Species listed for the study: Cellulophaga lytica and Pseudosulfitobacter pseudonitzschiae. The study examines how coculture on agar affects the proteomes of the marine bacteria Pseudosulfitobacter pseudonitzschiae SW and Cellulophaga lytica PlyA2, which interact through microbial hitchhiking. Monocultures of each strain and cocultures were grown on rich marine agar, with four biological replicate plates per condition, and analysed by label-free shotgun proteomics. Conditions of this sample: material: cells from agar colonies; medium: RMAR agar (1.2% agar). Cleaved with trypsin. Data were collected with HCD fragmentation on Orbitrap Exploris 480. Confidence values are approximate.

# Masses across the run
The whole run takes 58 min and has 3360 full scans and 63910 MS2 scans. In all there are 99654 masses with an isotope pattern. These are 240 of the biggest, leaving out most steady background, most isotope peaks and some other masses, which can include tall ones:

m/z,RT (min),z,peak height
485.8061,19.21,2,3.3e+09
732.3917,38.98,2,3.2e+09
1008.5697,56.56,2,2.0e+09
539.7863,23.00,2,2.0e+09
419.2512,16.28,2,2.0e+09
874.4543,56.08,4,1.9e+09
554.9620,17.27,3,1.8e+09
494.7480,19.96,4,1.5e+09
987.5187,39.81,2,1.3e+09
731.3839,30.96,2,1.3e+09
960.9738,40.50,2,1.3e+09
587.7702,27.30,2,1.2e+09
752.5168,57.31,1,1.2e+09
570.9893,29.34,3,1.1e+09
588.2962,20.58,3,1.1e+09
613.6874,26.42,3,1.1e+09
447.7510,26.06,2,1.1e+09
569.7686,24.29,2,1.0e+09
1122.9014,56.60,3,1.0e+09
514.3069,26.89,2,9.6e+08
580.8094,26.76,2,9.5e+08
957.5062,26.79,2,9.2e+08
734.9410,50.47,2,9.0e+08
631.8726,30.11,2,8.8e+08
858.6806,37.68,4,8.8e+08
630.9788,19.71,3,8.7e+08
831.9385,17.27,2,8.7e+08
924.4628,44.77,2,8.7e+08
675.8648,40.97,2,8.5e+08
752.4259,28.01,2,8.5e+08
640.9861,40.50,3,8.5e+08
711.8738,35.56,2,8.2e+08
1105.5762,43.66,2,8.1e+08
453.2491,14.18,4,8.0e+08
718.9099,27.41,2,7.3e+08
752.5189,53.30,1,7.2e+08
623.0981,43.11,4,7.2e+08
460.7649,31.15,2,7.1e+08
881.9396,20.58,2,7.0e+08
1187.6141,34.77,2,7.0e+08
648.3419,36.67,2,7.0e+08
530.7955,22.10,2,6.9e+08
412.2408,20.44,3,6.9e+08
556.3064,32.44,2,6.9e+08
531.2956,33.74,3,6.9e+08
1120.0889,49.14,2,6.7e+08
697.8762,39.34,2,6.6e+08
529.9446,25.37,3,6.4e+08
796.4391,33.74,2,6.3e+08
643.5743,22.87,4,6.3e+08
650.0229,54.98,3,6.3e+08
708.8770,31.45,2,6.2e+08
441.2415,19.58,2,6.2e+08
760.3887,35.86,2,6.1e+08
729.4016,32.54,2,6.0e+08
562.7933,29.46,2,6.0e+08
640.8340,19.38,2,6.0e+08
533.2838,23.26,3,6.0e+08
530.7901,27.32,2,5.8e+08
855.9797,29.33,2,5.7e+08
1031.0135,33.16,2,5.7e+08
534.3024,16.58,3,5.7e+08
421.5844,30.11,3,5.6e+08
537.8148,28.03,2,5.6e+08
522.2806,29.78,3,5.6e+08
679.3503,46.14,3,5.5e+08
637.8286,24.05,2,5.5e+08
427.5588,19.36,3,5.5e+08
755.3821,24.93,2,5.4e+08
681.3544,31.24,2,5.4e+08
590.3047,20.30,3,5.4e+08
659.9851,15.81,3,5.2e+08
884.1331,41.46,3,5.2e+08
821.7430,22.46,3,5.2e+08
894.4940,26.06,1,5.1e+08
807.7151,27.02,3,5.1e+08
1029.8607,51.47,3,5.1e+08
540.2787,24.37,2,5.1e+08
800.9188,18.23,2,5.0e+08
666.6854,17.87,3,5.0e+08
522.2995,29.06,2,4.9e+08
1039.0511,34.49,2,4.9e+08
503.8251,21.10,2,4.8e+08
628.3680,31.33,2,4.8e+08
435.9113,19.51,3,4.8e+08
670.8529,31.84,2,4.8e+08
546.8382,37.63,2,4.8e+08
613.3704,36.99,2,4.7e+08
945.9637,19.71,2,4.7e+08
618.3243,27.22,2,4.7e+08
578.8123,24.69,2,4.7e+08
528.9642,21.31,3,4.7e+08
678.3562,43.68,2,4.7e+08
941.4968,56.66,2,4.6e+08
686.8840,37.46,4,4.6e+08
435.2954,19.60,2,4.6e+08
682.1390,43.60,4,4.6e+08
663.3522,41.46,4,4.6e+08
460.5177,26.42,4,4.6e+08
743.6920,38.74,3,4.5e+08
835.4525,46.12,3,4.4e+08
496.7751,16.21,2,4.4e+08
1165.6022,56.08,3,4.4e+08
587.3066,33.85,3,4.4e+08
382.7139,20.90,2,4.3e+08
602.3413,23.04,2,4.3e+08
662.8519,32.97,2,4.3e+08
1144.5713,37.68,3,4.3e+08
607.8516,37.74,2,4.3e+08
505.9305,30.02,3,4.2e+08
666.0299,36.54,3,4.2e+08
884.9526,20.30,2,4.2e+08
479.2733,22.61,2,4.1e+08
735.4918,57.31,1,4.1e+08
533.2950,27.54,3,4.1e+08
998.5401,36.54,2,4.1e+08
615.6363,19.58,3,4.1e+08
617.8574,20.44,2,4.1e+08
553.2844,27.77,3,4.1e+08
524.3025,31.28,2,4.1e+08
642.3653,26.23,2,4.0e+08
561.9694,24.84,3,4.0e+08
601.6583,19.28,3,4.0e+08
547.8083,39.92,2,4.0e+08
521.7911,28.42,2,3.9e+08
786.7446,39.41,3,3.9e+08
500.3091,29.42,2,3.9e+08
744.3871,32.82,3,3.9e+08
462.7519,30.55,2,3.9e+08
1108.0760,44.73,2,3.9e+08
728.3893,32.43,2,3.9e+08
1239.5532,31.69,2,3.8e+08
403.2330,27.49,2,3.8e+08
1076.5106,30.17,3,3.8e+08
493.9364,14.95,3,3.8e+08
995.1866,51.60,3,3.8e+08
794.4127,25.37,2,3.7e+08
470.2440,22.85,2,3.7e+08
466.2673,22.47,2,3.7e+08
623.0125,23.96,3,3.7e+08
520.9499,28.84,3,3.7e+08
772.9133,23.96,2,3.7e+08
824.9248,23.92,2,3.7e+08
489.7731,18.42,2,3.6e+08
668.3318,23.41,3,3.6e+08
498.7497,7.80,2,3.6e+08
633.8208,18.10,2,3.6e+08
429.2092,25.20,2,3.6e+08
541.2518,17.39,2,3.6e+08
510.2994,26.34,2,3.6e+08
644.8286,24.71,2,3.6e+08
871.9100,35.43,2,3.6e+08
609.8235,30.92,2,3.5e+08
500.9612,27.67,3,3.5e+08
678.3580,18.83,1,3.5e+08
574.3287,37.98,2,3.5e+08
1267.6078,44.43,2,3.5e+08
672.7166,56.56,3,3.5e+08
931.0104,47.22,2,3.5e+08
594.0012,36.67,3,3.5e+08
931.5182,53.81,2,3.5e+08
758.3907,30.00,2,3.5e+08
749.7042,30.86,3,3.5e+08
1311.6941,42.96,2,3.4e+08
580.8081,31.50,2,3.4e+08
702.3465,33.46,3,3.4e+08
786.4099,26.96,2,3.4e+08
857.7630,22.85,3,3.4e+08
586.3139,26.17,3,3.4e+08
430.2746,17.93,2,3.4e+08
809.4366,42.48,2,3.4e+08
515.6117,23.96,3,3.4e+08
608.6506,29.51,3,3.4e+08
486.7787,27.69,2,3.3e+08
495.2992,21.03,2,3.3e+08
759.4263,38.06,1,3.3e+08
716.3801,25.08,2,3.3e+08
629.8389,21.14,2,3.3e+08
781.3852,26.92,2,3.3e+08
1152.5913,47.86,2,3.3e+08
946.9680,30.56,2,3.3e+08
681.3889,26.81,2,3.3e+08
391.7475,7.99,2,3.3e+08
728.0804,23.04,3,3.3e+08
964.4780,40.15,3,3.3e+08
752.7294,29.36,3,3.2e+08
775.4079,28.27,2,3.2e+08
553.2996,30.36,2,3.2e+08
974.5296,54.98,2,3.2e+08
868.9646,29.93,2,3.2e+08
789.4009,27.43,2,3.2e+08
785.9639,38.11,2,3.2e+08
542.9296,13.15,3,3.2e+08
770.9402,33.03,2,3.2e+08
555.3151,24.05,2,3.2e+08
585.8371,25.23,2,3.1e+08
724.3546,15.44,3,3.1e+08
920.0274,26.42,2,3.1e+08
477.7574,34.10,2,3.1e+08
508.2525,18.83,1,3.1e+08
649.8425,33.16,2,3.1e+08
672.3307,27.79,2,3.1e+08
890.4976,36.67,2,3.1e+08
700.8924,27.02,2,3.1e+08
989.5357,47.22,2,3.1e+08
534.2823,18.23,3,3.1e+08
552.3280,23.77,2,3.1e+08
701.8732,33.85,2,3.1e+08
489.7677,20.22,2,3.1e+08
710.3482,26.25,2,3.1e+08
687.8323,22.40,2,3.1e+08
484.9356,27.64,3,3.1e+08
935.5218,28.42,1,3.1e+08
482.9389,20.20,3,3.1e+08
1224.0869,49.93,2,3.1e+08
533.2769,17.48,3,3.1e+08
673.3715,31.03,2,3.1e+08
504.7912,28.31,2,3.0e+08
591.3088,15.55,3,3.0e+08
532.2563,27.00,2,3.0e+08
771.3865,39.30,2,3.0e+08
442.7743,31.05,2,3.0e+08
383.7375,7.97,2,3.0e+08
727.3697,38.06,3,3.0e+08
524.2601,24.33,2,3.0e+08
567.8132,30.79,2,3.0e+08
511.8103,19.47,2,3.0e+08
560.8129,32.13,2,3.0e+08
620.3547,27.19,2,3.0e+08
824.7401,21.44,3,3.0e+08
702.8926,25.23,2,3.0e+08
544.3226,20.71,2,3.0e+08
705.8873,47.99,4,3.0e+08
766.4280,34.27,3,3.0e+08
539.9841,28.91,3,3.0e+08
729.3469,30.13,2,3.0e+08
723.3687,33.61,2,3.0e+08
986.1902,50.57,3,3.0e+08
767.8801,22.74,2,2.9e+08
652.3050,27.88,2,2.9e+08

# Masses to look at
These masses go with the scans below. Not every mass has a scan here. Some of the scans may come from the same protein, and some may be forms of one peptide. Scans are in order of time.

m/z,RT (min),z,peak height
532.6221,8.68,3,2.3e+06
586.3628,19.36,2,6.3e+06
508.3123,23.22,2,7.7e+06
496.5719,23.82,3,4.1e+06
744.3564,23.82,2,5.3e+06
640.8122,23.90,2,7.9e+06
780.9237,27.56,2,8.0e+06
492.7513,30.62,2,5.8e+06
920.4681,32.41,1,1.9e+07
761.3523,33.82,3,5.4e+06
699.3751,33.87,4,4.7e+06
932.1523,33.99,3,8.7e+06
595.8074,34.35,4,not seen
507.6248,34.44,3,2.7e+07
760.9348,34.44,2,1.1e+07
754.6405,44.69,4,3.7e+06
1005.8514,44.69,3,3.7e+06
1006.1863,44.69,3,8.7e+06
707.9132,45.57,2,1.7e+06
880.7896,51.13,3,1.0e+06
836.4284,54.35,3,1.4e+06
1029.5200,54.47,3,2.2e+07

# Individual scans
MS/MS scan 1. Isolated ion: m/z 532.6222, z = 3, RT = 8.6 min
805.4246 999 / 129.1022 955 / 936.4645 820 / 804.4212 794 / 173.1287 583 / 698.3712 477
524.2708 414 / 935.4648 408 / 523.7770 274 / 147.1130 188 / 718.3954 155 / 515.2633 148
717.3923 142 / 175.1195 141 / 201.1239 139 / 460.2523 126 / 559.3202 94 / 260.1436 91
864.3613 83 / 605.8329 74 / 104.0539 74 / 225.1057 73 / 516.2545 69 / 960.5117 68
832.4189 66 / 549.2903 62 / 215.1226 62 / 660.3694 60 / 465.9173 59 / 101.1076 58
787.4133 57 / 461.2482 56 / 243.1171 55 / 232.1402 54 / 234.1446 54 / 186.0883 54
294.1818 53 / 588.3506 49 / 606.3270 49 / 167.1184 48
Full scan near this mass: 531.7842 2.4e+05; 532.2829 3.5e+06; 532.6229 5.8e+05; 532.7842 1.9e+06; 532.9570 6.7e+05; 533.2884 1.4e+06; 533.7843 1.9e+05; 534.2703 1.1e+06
Call: SIGQLHKDQNTGAVK [99%]
Source protein: histidine kinase (Celly_1090, F0REW4)
Peak identities: 147.1130 y1; 717.3923 y7; 832.4189 y8; 960.5117 y9; 549.2903 y10^2; 605.8329 y11^2; 698.3712 y13^2; 465.9173 y13^3; 201.1239 b2; 129.1022 y1-H2O; 173.1287 a2; 101.1076 imm(K)
Looks chimeric with: KMSGTVGVER (2+), giving 175.1195 y1; 260.1436 b2; 460.2523 y4; 559.3202 y5; 660.3694 y6; 804.4212 y8; 935.4648 y9

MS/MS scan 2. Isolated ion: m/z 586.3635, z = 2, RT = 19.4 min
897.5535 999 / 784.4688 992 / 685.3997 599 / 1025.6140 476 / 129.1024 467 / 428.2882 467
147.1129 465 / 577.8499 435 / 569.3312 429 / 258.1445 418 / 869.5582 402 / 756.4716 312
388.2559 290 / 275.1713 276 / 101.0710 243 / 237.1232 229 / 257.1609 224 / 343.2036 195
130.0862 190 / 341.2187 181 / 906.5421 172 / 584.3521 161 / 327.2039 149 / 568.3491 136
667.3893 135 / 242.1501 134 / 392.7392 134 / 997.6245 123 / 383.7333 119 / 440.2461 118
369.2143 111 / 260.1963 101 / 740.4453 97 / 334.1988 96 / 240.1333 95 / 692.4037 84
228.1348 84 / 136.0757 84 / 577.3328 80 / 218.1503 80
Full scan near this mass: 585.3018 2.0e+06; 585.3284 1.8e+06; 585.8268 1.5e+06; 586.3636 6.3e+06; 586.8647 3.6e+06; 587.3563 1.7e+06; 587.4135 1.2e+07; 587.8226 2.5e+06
Call: RITVNTVLQK [99%]
Source protein: RNA polymerase, sigma-24 subunit, ECF subfamily (Celly_1419, F0RHY2)
Peak identities: 147.1129 y1; 275.1713 y2; 388.2559 y3; 584.3521 b5; 685.3997 b6; 343.2036 b6^2; 784.4688 b7; 392.7392 b7^2; 897.5535 b8; 1025.6140 b9; 129.1024 y1-H2O; 130.0862 y1-NH3; 257.1609 y2-H2O; 258.1445 y2-NH3; 667.3893 b6-H2O; 334.1988 b6-H2O^2; 383.7333 b7-H2O^2; 756.4716 a7; 869.5582 a8; 577.8499 prec-NH3^2; 242.1501 int. LQ; 341.2187 int. VLQ; 101.0710 imm(Q)

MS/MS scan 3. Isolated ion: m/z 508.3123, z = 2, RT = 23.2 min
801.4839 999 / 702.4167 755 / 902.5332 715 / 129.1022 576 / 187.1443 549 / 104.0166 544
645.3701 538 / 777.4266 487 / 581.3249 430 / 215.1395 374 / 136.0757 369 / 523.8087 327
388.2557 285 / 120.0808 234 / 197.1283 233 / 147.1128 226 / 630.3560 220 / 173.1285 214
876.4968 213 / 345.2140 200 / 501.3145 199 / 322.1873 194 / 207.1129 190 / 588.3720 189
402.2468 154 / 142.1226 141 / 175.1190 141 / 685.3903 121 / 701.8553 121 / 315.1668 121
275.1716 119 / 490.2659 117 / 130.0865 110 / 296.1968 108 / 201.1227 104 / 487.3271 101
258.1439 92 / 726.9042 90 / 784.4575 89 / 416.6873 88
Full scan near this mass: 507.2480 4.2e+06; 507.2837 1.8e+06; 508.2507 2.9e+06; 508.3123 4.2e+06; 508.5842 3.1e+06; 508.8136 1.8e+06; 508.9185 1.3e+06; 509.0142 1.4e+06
Against scan 2, this peptide measures about 156.10 Da lighter. Recurring here: scan 2's y1, y2 and y3.
Call: ITVNTVLQK [99%]
Source protein: RNA polymerase, sigma-24 subunit, ECF subfamily (Celly_1419, F0RHY2)
Peak identities: 147.1128 y1; 275.1716 y2; 388.2557 y3; 487.3271 y4; 588.3720 y5; 702.4167 y6; 801.4839 y7; 902.5332 y8; 215.1395 b2; 129.1022 y1-H2O; 130.0865 y1-NH3; 258.1439 y2-NH3; 685.3903 y6-NH3; 784.4575 y7-NH3; 197.1283 b2-H2O; 296.1968 b3-H2O; 187.1443 a2; 173.1285 int. TV-CO; 201.1227 int. TV; 315.1668 int. TVN

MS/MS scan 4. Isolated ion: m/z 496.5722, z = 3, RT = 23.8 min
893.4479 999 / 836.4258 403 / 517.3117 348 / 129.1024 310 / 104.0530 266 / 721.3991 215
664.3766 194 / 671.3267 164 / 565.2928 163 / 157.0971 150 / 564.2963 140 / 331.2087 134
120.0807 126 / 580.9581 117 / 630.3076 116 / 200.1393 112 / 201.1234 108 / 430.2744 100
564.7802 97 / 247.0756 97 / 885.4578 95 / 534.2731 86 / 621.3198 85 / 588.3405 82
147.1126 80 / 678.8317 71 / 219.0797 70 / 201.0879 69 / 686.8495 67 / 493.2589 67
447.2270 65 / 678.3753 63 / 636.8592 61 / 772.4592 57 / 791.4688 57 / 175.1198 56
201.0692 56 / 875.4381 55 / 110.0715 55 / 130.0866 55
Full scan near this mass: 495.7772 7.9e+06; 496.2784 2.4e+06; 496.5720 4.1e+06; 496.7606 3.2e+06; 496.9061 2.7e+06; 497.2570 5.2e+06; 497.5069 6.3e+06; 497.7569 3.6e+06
Call: MDLNETIHNC[+71.0371]VK [90%]
Source protein: RNA polymerase, sigma-24 subunit, ECF subfamily (Celly_1419, F0RHY2)
Peak identities: 147.1126 y1; 534.2731 y4; 671.3267 y5; 885.4578 y7; 564.7802 y9^2; 621.3198 y10^2; 678.8317 y11^2; 247.0756 b2; 129.1024 y1-H2O; 130.0866 y1-NH3; 219.0797 a2; 104.0530 imm(M); 110.0715 imm(H)

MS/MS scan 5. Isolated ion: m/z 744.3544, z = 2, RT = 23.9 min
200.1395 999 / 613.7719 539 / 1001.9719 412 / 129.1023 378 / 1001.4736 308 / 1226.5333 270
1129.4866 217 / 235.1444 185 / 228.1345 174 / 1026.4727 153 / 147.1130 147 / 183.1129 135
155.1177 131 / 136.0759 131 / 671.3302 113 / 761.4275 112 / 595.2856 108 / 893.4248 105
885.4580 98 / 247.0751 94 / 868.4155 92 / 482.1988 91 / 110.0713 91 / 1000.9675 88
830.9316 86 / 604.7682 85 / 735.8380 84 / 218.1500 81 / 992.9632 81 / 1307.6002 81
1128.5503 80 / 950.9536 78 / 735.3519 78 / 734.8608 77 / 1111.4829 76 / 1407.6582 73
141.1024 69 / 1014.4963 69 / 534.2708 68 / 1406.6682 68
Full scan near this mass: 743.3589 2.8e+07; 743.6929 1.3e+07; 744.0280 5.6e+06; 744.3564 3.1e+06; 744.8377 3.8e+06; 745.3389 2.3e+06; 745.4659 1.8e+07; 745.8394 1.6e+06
The same neutral mass as scan 4, at another charge and at about the same time. Recurring here: scan 4's b2, y1, y4, y5 and y7.
Call: MDLNETIHNC[+71.0371]VK [90%]
Source protein: RNA polymerase, sigma-24 subunit, ECF subfamily (Celly_1419, F0RHY2)
Peak identities: 147.1130 y1; 534.2708 y4; 671.3302 y5; 885.4580 y7; 1014.4963 y8; 1128.5503 y9; 247.0751 b2; 129.1023 y1-H2O; 735.3519 prec-H2O^2; 735.8380 prec-NH3^2; 110.0713 imm(H)

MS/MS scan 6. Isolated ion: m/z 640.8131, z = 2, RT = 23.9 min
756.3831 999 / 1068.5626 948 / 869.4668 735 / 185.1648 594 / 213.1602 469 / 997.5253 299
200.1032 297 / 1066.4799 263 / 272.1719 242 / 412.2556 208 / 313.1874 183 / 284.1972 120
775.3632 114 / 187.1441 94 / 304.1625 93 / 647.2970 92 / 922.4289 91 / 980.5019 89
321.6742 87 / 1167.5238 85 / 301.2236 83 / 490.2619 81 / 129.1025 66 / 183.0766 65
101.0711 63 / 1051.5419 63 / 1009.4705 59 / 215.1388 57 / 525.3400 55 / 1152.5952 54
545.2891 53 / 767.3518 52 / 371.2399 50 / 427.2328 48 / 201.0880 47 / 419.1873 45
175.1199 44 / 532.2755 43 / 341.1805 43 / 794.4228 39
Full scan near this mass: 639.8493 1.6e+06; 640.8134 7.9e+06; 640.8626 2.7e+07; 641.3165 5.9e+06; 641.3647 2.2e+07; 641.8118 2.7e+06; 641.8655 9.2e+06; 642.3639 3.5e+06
Call: LTGSFQDIDER [99%]
Source protein: histidine kinase (Celly_1090, F0REW4)
Peak identities: 175.1199 y1; 304.1625 y2; 419.1873 y3; 532.2755 y4; 647.2970 y5; 775.3632 y6; 922.4289 y7; 1009.4705 y8; 1066.4799 y9; 1167.5238 y10; 215.1388 b2; 341.1805 b4-H2O; 187.1441 a2; 101.0711 imm(Q)

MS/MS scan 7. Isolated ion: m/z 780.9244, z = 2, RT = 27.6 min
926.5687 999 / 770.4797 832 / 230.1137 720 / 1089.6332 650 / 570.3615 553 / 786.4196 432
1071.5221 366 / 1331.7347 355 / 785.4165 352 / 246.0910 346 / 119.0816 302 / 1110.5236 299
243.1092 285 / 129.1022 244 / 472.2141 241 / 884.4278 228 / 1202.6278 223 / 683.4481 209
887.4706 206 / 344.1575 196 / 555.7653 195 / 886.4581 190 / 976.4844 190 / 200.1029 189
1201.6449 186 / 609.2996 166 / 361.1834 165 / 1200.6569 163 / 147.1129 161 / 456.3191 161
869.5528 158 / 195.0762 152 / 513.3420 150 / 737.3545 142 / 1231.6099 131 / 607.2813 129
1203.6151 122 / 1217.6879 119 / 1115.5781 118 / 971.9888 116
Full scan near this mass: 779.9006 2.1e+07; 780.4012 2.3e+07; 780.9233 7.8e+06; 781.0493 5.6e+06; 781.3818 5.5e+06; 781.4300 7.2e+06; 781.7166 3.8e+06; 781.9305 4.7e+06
Call: not identified
A peptide near this m/z would explain some peaks: AQAESGRYLPGTPEFQAAYER (3+), giving 200.1029 b2; 609.2996 y5; 737.3545 y6; 884.4278 y7; 976.4844 b9; 1110.5236 y9; 1231.6099 b12

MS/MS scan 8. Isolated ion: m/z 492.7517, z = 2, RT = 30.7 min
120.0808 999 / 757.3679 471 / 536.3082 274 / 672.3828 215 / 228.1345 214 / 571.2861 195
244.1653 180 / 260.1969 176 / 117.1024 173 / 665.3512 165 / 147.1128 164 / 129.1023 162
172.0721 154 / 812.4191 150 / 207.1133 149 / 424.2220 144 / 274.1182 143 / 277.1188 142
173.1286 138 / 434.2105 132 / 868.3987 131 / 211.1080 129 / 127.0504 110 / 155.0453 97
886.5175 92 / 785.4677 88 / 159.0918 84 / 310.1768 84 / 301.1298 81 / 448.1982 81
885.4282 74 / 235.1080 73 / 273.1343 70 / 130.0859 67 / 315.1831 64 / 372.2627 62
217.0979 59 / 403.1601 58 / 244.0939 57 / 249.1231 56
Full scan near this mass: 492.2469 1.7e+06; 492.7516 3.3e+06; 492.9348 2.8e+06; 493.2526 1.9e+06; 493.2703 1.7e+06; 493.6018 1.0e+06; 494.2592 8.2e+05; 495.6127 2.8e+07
Call: VQWFNYK [99%]
Source protein: histidine kinase (Celly_1090, F0REW4)
Peak identities: 147.1128 y1; 310.1768 y2; 424.2220 y3; 571.2861 y4; 757.3679 y5; 885.4282 y6; 228.1345 b2; 129.1023 y1-H2O; 130.0859 y1-NH3; 868.3987 y6-NH3; 211.1080 b2-NH3; 448.1982 int. WFN; 120.0808 imm(F); 159.0918 imm(W)

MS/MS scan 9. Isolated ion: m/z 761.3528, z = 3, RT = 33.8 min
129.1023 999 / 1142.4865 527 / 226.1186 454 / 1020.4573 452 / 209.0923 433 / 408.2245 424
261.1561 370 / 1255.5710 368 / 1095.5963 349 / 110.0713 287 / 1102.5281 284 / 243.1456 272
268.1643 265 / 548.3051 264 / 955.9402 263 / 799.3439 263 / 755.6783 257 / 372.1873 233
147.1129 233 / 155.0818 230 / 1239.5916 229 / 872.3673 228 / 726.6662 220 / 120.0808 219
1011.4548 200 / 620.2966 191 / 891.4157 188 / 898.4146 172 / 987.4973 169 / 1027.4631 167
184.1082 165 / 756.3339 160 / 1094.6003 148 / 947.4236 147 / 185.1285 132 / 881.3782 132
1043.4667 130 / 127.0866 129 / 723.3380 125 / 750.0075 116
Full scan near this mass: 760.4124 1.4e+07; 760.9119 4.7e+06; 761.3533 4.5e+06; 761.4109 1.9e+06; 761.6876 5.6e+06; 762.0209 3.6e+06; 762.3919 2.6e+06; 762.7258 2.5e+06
Call: NKEEAEDNLHDSFMTIFNK [99%]
Source protein: RNA polymerase, sigma-24 subunit, ECF subfamily (Celly_1419, F0RHY2)
Peak identities: 147.1129 y1; 261.1561 y2; 408.2245 y3; 987.4973 y8; 1102.5281 y9; 1239.5916 y10; 620.2966 y10^2; 891.4157 y15^2; 955.9402 y16^2; 1020.4573 y17^2; 723.3380 y18^3; 243.1456 b2; 372.1873 b3; 1043.4667 b9; 881.3782 b15^2; 1011.4548 b17^2; 129.1023 y1-H2O; 947.4236 y16-NH3^2; 226.1186 b2-NH3; 756.3339 b13-H2O^2; 872.3673 b15-H2O^2; 755.6783 prec-NH3^3; 110.0713 imm(H); 120.0808 imm(F)

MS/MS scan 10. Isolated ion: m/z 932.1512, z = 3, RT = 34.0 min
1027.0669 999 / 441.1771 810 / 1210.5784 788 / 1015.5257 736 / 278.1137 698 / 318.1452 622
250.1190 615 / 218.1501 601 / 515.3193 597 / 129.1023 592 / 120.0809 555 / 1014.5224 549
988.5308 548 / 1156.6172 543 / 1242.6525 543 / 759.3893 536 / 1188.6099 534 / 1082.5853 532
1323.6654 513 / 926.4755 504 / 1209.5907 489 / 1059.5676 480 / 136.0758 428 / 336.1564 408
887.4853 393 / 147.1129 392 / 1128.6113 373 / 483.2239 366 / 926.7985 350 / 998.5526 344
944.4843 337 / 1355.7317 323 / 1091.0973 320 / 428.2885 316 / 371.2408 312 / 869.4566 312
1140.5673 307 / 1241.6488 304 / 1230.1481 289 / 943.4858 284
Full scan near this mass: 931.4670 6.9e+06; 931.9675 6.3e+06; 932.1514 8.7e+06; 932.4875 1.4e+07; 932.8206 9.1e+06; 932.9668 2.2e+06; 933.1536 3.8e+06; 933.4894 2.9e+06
Call: TSFFMQGPNKIELLEATKEDSPIAK [99%]
Source protein: Methylmalonyl-CoA epimerase (Celly_1290, F0RGT9)
Peak identities: 147.1129 y1; 218.1501 y2; 428.2885 y4; 515.3193 y5; 759.3893 y7; 887.4853 y8; 988.5308 y9; 1059.5676 y10; 1188.6099 y11; 998.5526 y18^2; 1027.0669 y19^2; 1091.0973 y20^2; 1156.6172 y21^2; 1230.1481 y22^2; 869.4566 y23^3; 336.1564 b3; 483.2239 b4; 1140.5673 b20^2; 129.1023 y1-H2O; 1082.5853 y20-NH3^2; 318.1452 b3-H2O; 926.4755 prec-NH3^3; 120.0809 imm(F)

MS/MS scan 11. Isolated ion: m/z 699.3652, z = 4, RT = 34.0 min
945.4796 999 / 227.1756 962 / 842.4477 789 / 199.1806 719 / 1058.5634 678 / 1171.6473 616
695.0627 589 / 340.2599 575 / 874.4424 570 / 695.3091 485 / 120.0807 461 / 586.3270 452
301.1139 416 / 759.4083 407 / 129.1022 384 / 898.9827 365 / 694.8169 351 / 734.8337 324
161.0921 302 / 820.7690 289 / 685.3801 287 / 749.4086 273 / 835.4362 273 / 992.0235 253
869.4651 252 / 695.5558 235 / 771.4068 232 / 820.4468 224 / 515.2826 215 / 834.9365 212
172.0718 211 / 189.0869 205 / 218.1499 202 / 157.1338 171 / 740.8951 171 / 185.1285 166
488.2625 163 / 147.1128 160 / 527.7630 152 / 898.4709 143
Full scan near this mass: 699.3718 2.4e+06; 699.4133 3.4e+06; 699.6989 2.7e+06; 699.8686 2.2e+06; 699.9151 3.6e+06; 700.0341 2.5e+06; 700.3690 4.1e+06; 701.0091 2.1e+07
Same neutral mass as scan 10, at another charge and at about the same time. Shared peaks include scan 10's y1, y2 and y23^3.
Call: TSFFMQGPNKIELLEATKEDSPIAK [90%]
Source protein: Methylmalonyl-CoA epimerase (Celly_1290, F0RGT9)
Peak identities: 147.1128 y1; 218.1499 y2; 515.2826 y14^3; 771.4068 y21^3; 820.4468 y22^3; 869.4651 y23^3; 898.4709 y24^3; 189.0869 b2; 129.1022 y1-H2O; 945.4796 b17-H2O^2; 161.0921 a2; 120.0807 imm(F)

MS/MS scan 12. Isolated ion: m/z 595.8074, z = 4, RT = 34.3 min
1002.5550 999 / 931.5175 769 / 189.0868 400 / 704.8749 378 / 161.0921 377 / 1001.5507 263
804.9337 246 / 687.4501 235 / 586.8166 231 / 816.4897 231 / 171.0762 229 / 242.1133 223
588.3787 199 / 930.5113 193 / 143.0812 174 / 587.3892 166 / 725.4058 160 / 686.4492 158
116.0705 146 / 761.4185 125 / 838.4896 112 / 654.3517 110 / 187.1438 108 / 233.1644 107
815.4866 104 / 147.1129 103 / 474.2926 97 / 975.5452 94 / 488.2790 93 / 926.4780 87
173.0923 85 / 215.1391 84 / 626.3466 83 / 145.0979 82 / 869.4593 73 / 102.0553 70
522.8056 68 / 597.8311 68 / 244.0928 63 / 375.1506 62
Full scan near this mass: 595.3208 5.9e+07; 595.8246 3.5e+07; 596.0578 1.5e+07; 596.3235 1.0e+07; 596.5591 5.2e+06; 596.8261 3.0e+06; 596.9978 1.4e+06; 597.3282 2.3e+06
Call: ITADQNESLTNFAHIVSHNLR [99%]
Source protein: histidine kinase (Celly_1090, F0REW4)
Peak identities: 725.4058 y6; 838.4896 y7; 975.5452 y8; 488.2790 y8^2; 654.3517 y11^2; 704.8749 y12^2; 761.4185 y13^2; 804.9337 y14^2; 869.4593 y15^2; 926.4780 y16^2; 215.1391 b2; 187.1438 a2; 102.0553 imm(E)
Looks chimeric with: STADEVLDLVK (2+), giving 147.1129 y1; 189.0868 b2; 375.1506 b4; 474.2926 y4; 686.4492 y6; 815.4866 y7; 930.5113 y8; 1001.5507 y9

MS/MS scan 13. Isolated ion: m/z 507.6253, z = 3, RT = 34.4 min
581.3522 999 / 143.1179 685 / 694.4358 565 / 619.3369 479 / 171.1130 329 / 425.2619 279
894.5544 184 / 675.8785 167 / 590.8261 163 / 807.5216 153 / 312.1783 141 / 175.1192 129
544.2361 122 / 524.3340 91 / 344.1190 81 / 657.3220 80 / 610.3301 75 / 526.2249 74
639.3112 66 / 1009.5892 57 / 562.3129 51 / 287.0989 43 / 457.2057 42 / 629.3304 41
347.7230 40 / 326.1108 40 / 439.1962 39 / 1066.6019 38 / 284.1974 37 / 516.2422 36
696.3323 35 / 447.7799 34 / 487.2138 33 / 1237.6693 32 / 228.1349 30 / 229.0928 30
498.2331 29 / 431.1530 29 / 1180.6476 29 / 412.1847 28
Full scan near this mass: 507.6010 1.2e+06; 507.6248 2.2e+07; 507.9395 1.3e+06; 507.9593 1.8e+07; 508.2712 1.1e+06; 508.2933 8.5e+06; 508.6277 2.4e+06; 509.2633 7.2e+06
Call: [+42.0106]-KLLTPVLEHVC[+71.0371]R [70%]; else K[+42.0106]LLTPVLEHVC[+71.0371]R [5%]
Same sequence; the site is what is uncertain.
Source protein: UPF0311 protein JQX14_18680 (JQX14_18680, A0A9Q2P3Y2, Pseudosulfitobacter pseudonitzschiae), if the peptide is right
Peak identities (top candidate): 175.1192 y1; 1237.6693 y10; 619.3369 y10^2; 675.8785 y11^2; 171.1130 b1; 284.1974 b2; 347.7230 b6^2; 807.5216 b7; 696.3323 y5-H2O; 610.3301 y10-H2O^2; 143.1179 a1

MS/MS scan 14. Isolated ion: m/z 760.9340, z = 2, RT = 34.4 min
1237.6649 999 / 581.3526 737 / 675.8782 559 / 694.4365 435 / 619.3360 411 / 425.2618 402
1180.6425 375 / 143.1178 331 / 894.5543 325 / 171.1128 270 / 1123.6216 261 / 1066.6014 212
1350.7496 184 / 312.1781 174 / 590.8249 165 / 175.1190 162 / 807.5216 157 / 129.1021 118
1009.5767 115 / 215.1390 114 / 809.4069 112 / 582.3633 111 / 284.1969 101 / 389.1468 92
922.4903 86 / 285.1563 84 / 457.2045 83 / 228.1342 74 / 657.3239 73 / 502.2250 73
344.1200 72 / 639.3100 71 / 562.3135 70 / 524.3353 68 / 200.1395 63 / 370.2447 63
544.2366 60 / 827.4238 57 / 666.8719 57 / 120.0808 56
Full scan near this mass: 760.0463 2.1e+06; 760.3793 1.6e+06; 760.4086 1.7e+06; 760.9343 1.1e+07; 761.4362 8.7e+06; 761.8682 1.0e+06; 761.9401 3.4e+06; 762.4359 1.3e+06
Call: [+42.0106]-KLLTPVLEHVC[+71.0371]R [65%]; else K[+42.0106]LLTPVLEHVC[+71.0371]R [20%]
Same sequence; the site is what is uncertain.
Source protein: UPF0311 protein JQX14_18680 (JQX14_18680, A0A9Q2P3Y2, Pseudosulfitobacter pseudonitzschiae)
Peak identities (top candidate): 175.1190 y1; 827.4238 y6; 1237.6649 y10; 619.3360 y10^2; 1350.7496 y11; 675.8782 y11^2; 171.1128 b1; 284.1969 b2; 694.4365 b6; 807.5216 b7; 809.4069 y6-H2O; 666.8719 y11-H2O^2; 143.1178 a1; 215.1390 int. LT

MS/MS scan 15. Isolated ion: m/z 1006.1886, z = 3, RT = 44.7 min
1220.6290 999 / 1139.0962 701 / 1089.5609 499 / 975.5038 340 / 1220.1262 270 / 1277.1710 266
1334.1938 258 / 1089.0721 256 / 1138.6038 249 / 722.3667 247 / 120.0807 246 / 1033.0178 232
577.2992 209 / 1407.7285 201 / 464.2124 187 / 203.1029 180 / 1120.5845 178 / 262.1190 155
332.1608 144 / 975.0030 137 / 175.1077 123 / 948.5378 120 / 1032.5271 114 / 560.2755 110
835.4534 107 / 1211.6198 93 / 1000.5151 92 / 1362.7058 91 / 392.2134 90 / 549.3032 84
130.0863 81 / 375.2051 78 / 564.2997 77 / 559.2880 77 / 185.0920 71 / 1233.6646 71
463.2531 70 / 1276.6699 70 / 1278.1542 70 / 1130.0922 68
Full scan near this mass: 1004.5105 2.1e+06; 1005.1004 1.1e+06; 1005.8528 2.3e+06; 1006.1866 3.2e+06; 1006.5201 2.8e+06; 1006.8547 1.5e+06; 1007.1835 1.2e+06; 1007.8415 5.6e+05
Call: TTFNLYVLDGYTHKEIGDLLGTTAGTSK picked at isotope +1 [99%]
Source protein: RNA polymerase, sigma-24 subunit, ECF subfamily (Celly_1419, F0RHY2)
Peak identities: 392.2134 y4; 463.2531 y5; 564.2997 y6; 722.3667 y8; 835.4534 y9; 948.5378 y10; 1120.5845 y12; 1233.6646 y13; 1362.7058 y14; 975.0030 y19^2; 1032.5271 y20^2; 1089.0721 y21^2; 1138.6038 y22^2; 1220.1262 y23^2; 1276.6699 y24^2; 203.1029 b2; 464.2124 b4; 577.2992 b5; 130.0863 y1-NH3; 1130.0922 y22-NH3^2; 1211.6198 y23-NH3^2; 185.0920 b2-H2O; 332.1608 b3-H2O; 559.2880 b5-H2O; 560.2755 b5-NH3; 1139.0962 b20-NH3^2; 175.1077 a2; 549.3032 a5; 262.1190 int. FN; 375.2051 int. FNL; 120.0807 imm(F); 975.5038 y19^2 isotope; 1220.6290 y23^2 isotope; 1277.1710 y24^2 isotope

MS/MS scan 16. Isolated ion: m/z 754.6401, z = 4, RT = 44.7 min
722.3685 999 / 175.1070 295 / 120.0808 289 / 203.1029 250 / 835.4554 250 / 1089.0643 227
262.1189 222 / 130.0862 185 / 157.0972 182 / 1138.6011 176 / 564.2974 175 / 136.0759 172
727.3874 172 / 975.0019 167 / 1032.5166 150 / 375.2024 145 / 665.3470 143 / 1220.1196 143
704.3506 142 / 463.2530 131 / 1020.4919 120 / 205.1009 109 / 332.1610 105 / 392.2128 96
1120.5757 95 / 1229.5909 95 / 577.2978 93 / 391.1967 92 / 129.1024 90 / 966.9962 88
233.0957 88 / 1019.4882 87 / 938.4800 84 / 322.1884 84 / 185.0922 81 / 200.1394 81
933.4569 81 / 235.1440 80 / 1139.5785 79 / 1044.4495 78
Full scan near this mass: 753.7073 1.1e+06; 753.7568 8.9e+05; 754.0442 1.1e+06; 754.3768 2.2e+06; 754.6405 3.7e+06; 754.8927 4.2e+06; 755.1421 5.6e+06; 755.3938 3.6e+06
Call: TTFNLYVLDGYTHKEIGDLLGTTAGTSK [90%]
Source protein: RNA polymerase, sigma-24 subunit, ECF subfamily (Celly_1419, F0RHY2)
Peak identities: 392.2128 y4; 463.2530 y5; 564.2974 y6; 665.3470 y7; 722.3685 y8; 835.4554 y9; 1120.5757 y12; 975.0019 y19^2; 1032.5166 y20^2; 1089.0643 y21^2; 1138.6011 y22^2; 1220.1196 y23^2; 938.4800 y26^3; 203.1029 b2; 577.2978 b5; 129.1024 y1-H2O; 130.0862 y1-NH3; 704.3506 y8-H2O; 185.0922 b2-H2O; 332.1610 b3-H2O; 175.1070 a2; 262.1189 int. FN; 375.2024 int. FNL; 391.1967 int. NLY; 120.0808 imm(F); 136.0759 imm(Y)

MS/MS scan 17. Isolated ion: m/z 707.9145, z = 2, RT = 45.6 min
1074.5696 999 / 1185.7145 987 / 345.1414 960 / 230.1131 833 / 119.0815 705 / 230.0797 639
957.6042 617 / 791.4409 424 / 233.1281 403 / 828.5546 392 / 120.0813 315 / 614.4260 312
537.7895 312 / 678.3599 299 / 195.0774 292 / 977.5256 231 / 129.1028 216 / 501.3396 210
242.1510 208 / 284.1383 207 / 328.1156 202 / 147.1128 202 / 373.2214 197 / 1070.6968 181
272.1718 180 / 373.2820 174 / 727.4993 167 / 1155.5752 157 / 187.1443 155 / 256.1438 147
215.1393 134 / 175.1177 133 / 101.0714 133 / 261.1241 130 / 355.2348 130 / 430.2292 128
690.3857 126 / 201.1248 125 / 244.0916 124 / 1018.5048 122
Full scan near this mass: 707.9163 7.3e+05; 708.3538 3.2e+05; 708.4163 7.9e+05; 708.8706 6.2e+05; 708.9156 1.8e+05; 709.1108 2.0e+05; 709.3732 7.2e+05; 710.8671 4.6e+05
Call: TQDIETILQIIK [99%]
Source protein: Anti-FecI sigma factor, FecR (Celly_2447, F0RHJ8)
Peak identities: 147.1128 y1; 373.2820 y3; 501.3396 y4; 614.4260 y5; 727.4993 y6; 828.5546 y7; 957.6042 y8; 1070.6968 y9; 1185.7145 y10; 230.1131 b2; 345.1414 b3; 129.1028 y1-H2O; 328.1156 b3-NH3; 187.1443 int. TI-CO; 215.1393 int. TI; 242.1510 int. LQ; 244.0916 int. QD; 355.2348 int. ILQ; 101.0714 imm(Q)

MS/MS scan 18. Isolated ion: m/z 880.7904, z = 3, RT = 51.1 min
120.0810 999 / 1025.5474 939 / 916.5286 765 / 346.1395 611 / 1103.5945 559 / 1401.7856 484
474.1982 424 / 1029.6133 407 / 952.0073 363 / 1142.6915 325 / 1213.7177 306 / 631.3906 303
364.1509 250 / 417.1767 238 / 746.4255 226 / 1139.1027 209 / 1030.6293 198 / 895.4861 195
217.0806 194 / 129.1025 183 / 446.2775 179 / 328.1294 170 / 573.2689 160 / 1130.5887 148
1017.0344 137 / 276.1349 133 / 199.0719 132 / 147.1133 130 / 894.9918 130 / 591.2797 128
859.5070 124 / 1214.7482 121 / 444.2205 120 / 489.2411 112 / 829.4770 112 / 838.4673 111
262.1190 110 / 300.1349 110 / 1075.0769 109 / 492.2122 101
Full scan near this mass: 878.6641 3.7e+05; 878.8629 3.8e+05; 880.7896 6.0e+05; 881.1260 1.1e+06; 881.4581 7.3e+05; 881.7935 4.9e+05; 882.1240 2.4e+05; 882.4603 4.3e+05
Call: ESFAGVFNNSSVGMALIGLDGKWLK [99%]
Source protein: histidine kinase (Celly_1090, F0REW4)
Peak identities: 147.1133 y1; 446.2775 y3; 631.3906 y5; 746.4255 y6; 859.5070 y7; 916.5286 y8; 1029.6133 y9; 1142.6915 y10; 1213.7177 y11; 1401.7856 y13; 894.9918 y17^2; 952.0073 y18^2; 1025.5474 y19^2; 1075.0769 y20^2; 1103.5945 y21^2; 1139.1027 y22^2; 217.0806 b2; 364.1509 b3; 492.2122 b5; 591.2797 b6; 129.1025 y1-H2O; 1017.0344 y19-NH3^2; 1130.5887 y22-NH3^2; 199.0719 b2-H2O; 346.1395 b3-H2O; 417.1767 b4-H2O; 474.1982 b5-H2O; 573.2689 b6-H2O; 262.1190 int. FN; 276.1349 int. FAG; 120.0810 imm(F); 895.4861 y17^2 isotope

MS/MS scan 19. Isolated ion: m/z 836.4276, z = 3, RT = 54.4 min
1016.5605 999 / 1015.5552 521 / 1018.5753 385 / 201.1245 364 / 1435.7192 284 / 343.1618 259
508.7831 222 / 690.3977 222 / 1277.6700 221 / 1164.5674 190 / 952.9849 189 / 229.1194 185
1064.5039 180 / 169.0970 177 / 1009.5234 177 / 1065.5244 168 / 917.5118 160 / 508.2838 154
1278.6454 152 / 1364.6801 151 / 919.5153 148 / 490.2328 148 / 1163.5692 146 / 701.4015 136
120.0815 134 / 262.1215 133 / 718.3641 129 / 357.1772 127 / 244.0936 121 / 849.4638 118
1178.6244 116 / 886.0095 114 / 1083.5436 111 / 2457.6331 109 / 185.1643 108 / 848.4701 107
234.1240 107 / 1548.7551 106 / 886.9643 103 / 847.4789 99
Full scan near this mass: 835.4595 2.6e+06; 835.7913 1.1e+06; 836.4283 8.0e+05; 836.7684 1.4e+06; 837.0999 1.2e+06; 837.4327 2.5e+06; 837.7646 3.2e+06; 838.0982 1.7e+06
Call: DLNFLDQLIAGEIDNYQIEKR [90%]
Source protein: histidine kinase (Celly_1090, F0REW4)
Peak identities: 1065.5244 y8; 1178.6244 y9; 1364.6801 y11; 1435.7192 y12; 718.3641 y12^2; 952.9849 y16^2; 1009.5234 y17^2; 229.1194 b2; 343.1618 b3; 490.2328 b4; 886.9643 y15-NH3^2; 201.1245 a2; 357.1772 int. LDQ; 120.0815 imm(F)

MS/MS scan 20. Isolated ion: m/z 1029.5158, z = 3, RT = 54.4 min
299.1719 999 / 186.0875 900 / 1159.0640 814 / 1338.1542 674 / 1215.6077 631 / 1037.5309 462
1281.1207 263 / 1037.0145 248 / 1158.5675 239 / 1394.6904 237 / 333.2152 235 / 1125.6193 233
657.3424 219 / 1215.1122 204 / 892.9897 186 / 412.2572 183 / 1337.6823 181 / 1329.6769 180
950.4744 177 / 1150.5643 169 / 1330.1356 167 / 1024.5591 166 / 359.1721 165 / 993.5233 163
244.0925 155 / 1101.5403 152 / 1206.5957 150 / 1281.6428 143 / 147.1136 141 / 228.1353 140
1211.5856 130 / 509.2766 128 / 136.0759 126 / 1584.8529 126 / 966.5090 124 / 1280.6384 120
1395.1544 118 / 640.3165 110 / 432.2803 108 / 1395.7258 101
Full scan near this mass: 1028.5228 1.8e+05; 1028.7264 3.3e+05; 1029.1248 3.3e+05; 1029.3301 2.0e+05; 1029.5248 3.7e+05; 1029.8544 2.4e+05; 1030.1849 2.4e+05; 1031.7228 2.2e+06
Call: ANLINMLN(deam)ESSDSLDETITHLNEVVSVK [70%]
Source protein: histidine kinase (Celly_1090, F0REW4), if the peptide is right
Peak identities: 147.1136 y1; 333.2152 y3; 432.2803 y4; 1125.6193 y10; 993.5233 y18^2; 1037.0145 y19^2; 1159.0640 y21^2; 1215.6077 y22^2; 1281.1207 y23^2; 1338.1542 y24^2; 1394.6904 y25^2; 186.0875 b2; 299.1719 b3; 412.2572 b4; 657.3424 b6; 1101.5403 b10; 1150.5643 y21-NH3^2; 1206.5957 y22-H2O^2; 509.2766 b5-NH3; 640.3165 b6-NH3; 228.1353 int. NL; 244.0925 int. NE

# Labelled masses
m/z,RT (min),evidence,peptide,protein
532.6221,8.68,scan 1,SIGQLHKDQNTGAVK,histidine kinase (F0REW4)
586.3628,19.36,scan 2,RITVNTVLQK,"RNA polymerase, sigma-24 subunit, ECF subfamily (F0RHY2)"
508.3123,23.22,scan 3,ITVNTVLQK,"RNA polymerase, sigma-24 subunit, ECF subfamily (F0RHY2)"
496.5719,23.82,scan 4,MDLNETIHNC[+71.0371]VK,"RNA polymerase, sigma-24 subunit, ECF subfamily (F0RHY2)"
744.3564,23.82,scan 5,MDLNETIHNC[+71.0371]VK,"RNA polymerase, sigma-24 subunit, ECF subfamily (F0RHY2)"
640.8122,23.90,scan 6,LTGSFQDIDER,histidine kinase (F0REW4)
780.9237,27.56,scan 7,unknown,-
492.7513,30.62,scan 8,VQWFNYK,histidine kinase (F0REW4)
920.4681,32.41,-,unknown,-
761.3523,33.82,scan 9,NKEEAEDNLHDSFMTIFNK,"RNA polymerase, sigma-24 subunit, ECF subfamily (F0RHY2)"
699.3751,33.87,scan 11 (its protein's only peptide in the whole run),TSFFMQGPNKIELLEATKEDSPIAK,Methylmalonyl-CoA epimerase (F0RGT9) (rests on one peptide)
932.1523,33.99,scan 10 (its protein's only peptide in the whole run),TSFFMQGPNKIELLEATKEDSPIAK,Methylmalonyl-CoA epimerase (F0RGT9) (rests on one peptide)
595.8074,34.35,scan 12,ITADQNESLTNFAHIVSHNLR,histidine kinase (F0REW4)
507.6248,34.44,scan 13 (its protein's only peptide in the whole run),[+42.0106]-KLLTPVLEHVC[+71.0371]R (uncertain),"UPF0311 protein JQX14_18680 (A0A9Q2P3Y2), if the peptide is right (rests on one peptide)"
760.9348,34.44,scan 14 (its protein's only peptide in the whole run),[+42.0106]-KLLTPVLEHVC[+71.0371]R (site uncertain),UPF0311 protein JQX14_18680 (A0A9Q2P3Y2) (rests on one peptide)
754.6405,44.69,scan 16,TTFNLYVLDGYTHKEIGDLLGTTAGTSK,"RNA polymerase, sigma-24 subunit, ECF subfamily (F0RHY2)"
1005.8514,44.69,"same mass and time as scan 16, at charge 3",TTFNLYVLDGYTHKEIGDLLGTTAGTSK,"RNA polymerase, sigma-24 subunit, ECF subfamily (F0RHY2)"
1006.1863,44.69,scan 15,TTFNLYVLDGYTHKEIGDLLGTTAGTSK picked at isotope +1,"RNA polymerase, sigma-24 subunit, ECF subfamily (F0RHY2)"
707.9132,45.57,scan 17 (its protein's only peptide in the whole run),TQDIETILQIIK,"Anti-FecI sigma factor, FecR (F0RHJ8) (rests on one peptide)"
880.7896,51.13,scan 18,ESFAGVFNNSSVGMALIGLDGKWLK,histidine kinase (F0REW4)
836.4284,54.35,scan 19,DLNFLDQLIAGEIDNYQIEKR,histidine kinase (F0REW4)
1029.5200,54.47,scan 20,ANLINMLN(deam)ESSDSLDETITHLNEVVSVK (uncertain),"histidine kinase (F0REW4), if the peptide is right"

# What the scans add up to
- Scans 1, 6, 8, 12, 18 and 19: 6 peptides of histidine kinase (Celly_1090, F0REW4). These scans cover residues 87-93, 227-237, 340-354, 377-401, 434-454 and 505-525 of its 732 residues. Scan 20 may belong here too.
- Scans 2, 3, 4, 5, 9, 15 and 16: 5 peptides of RNA polymerase, sigma-24 subunit, ECF subfamily (Celly_1419, F0RHY2). These scans cover residues 1-12, 39-57, 73-82 and 128-155 of its 188 residues.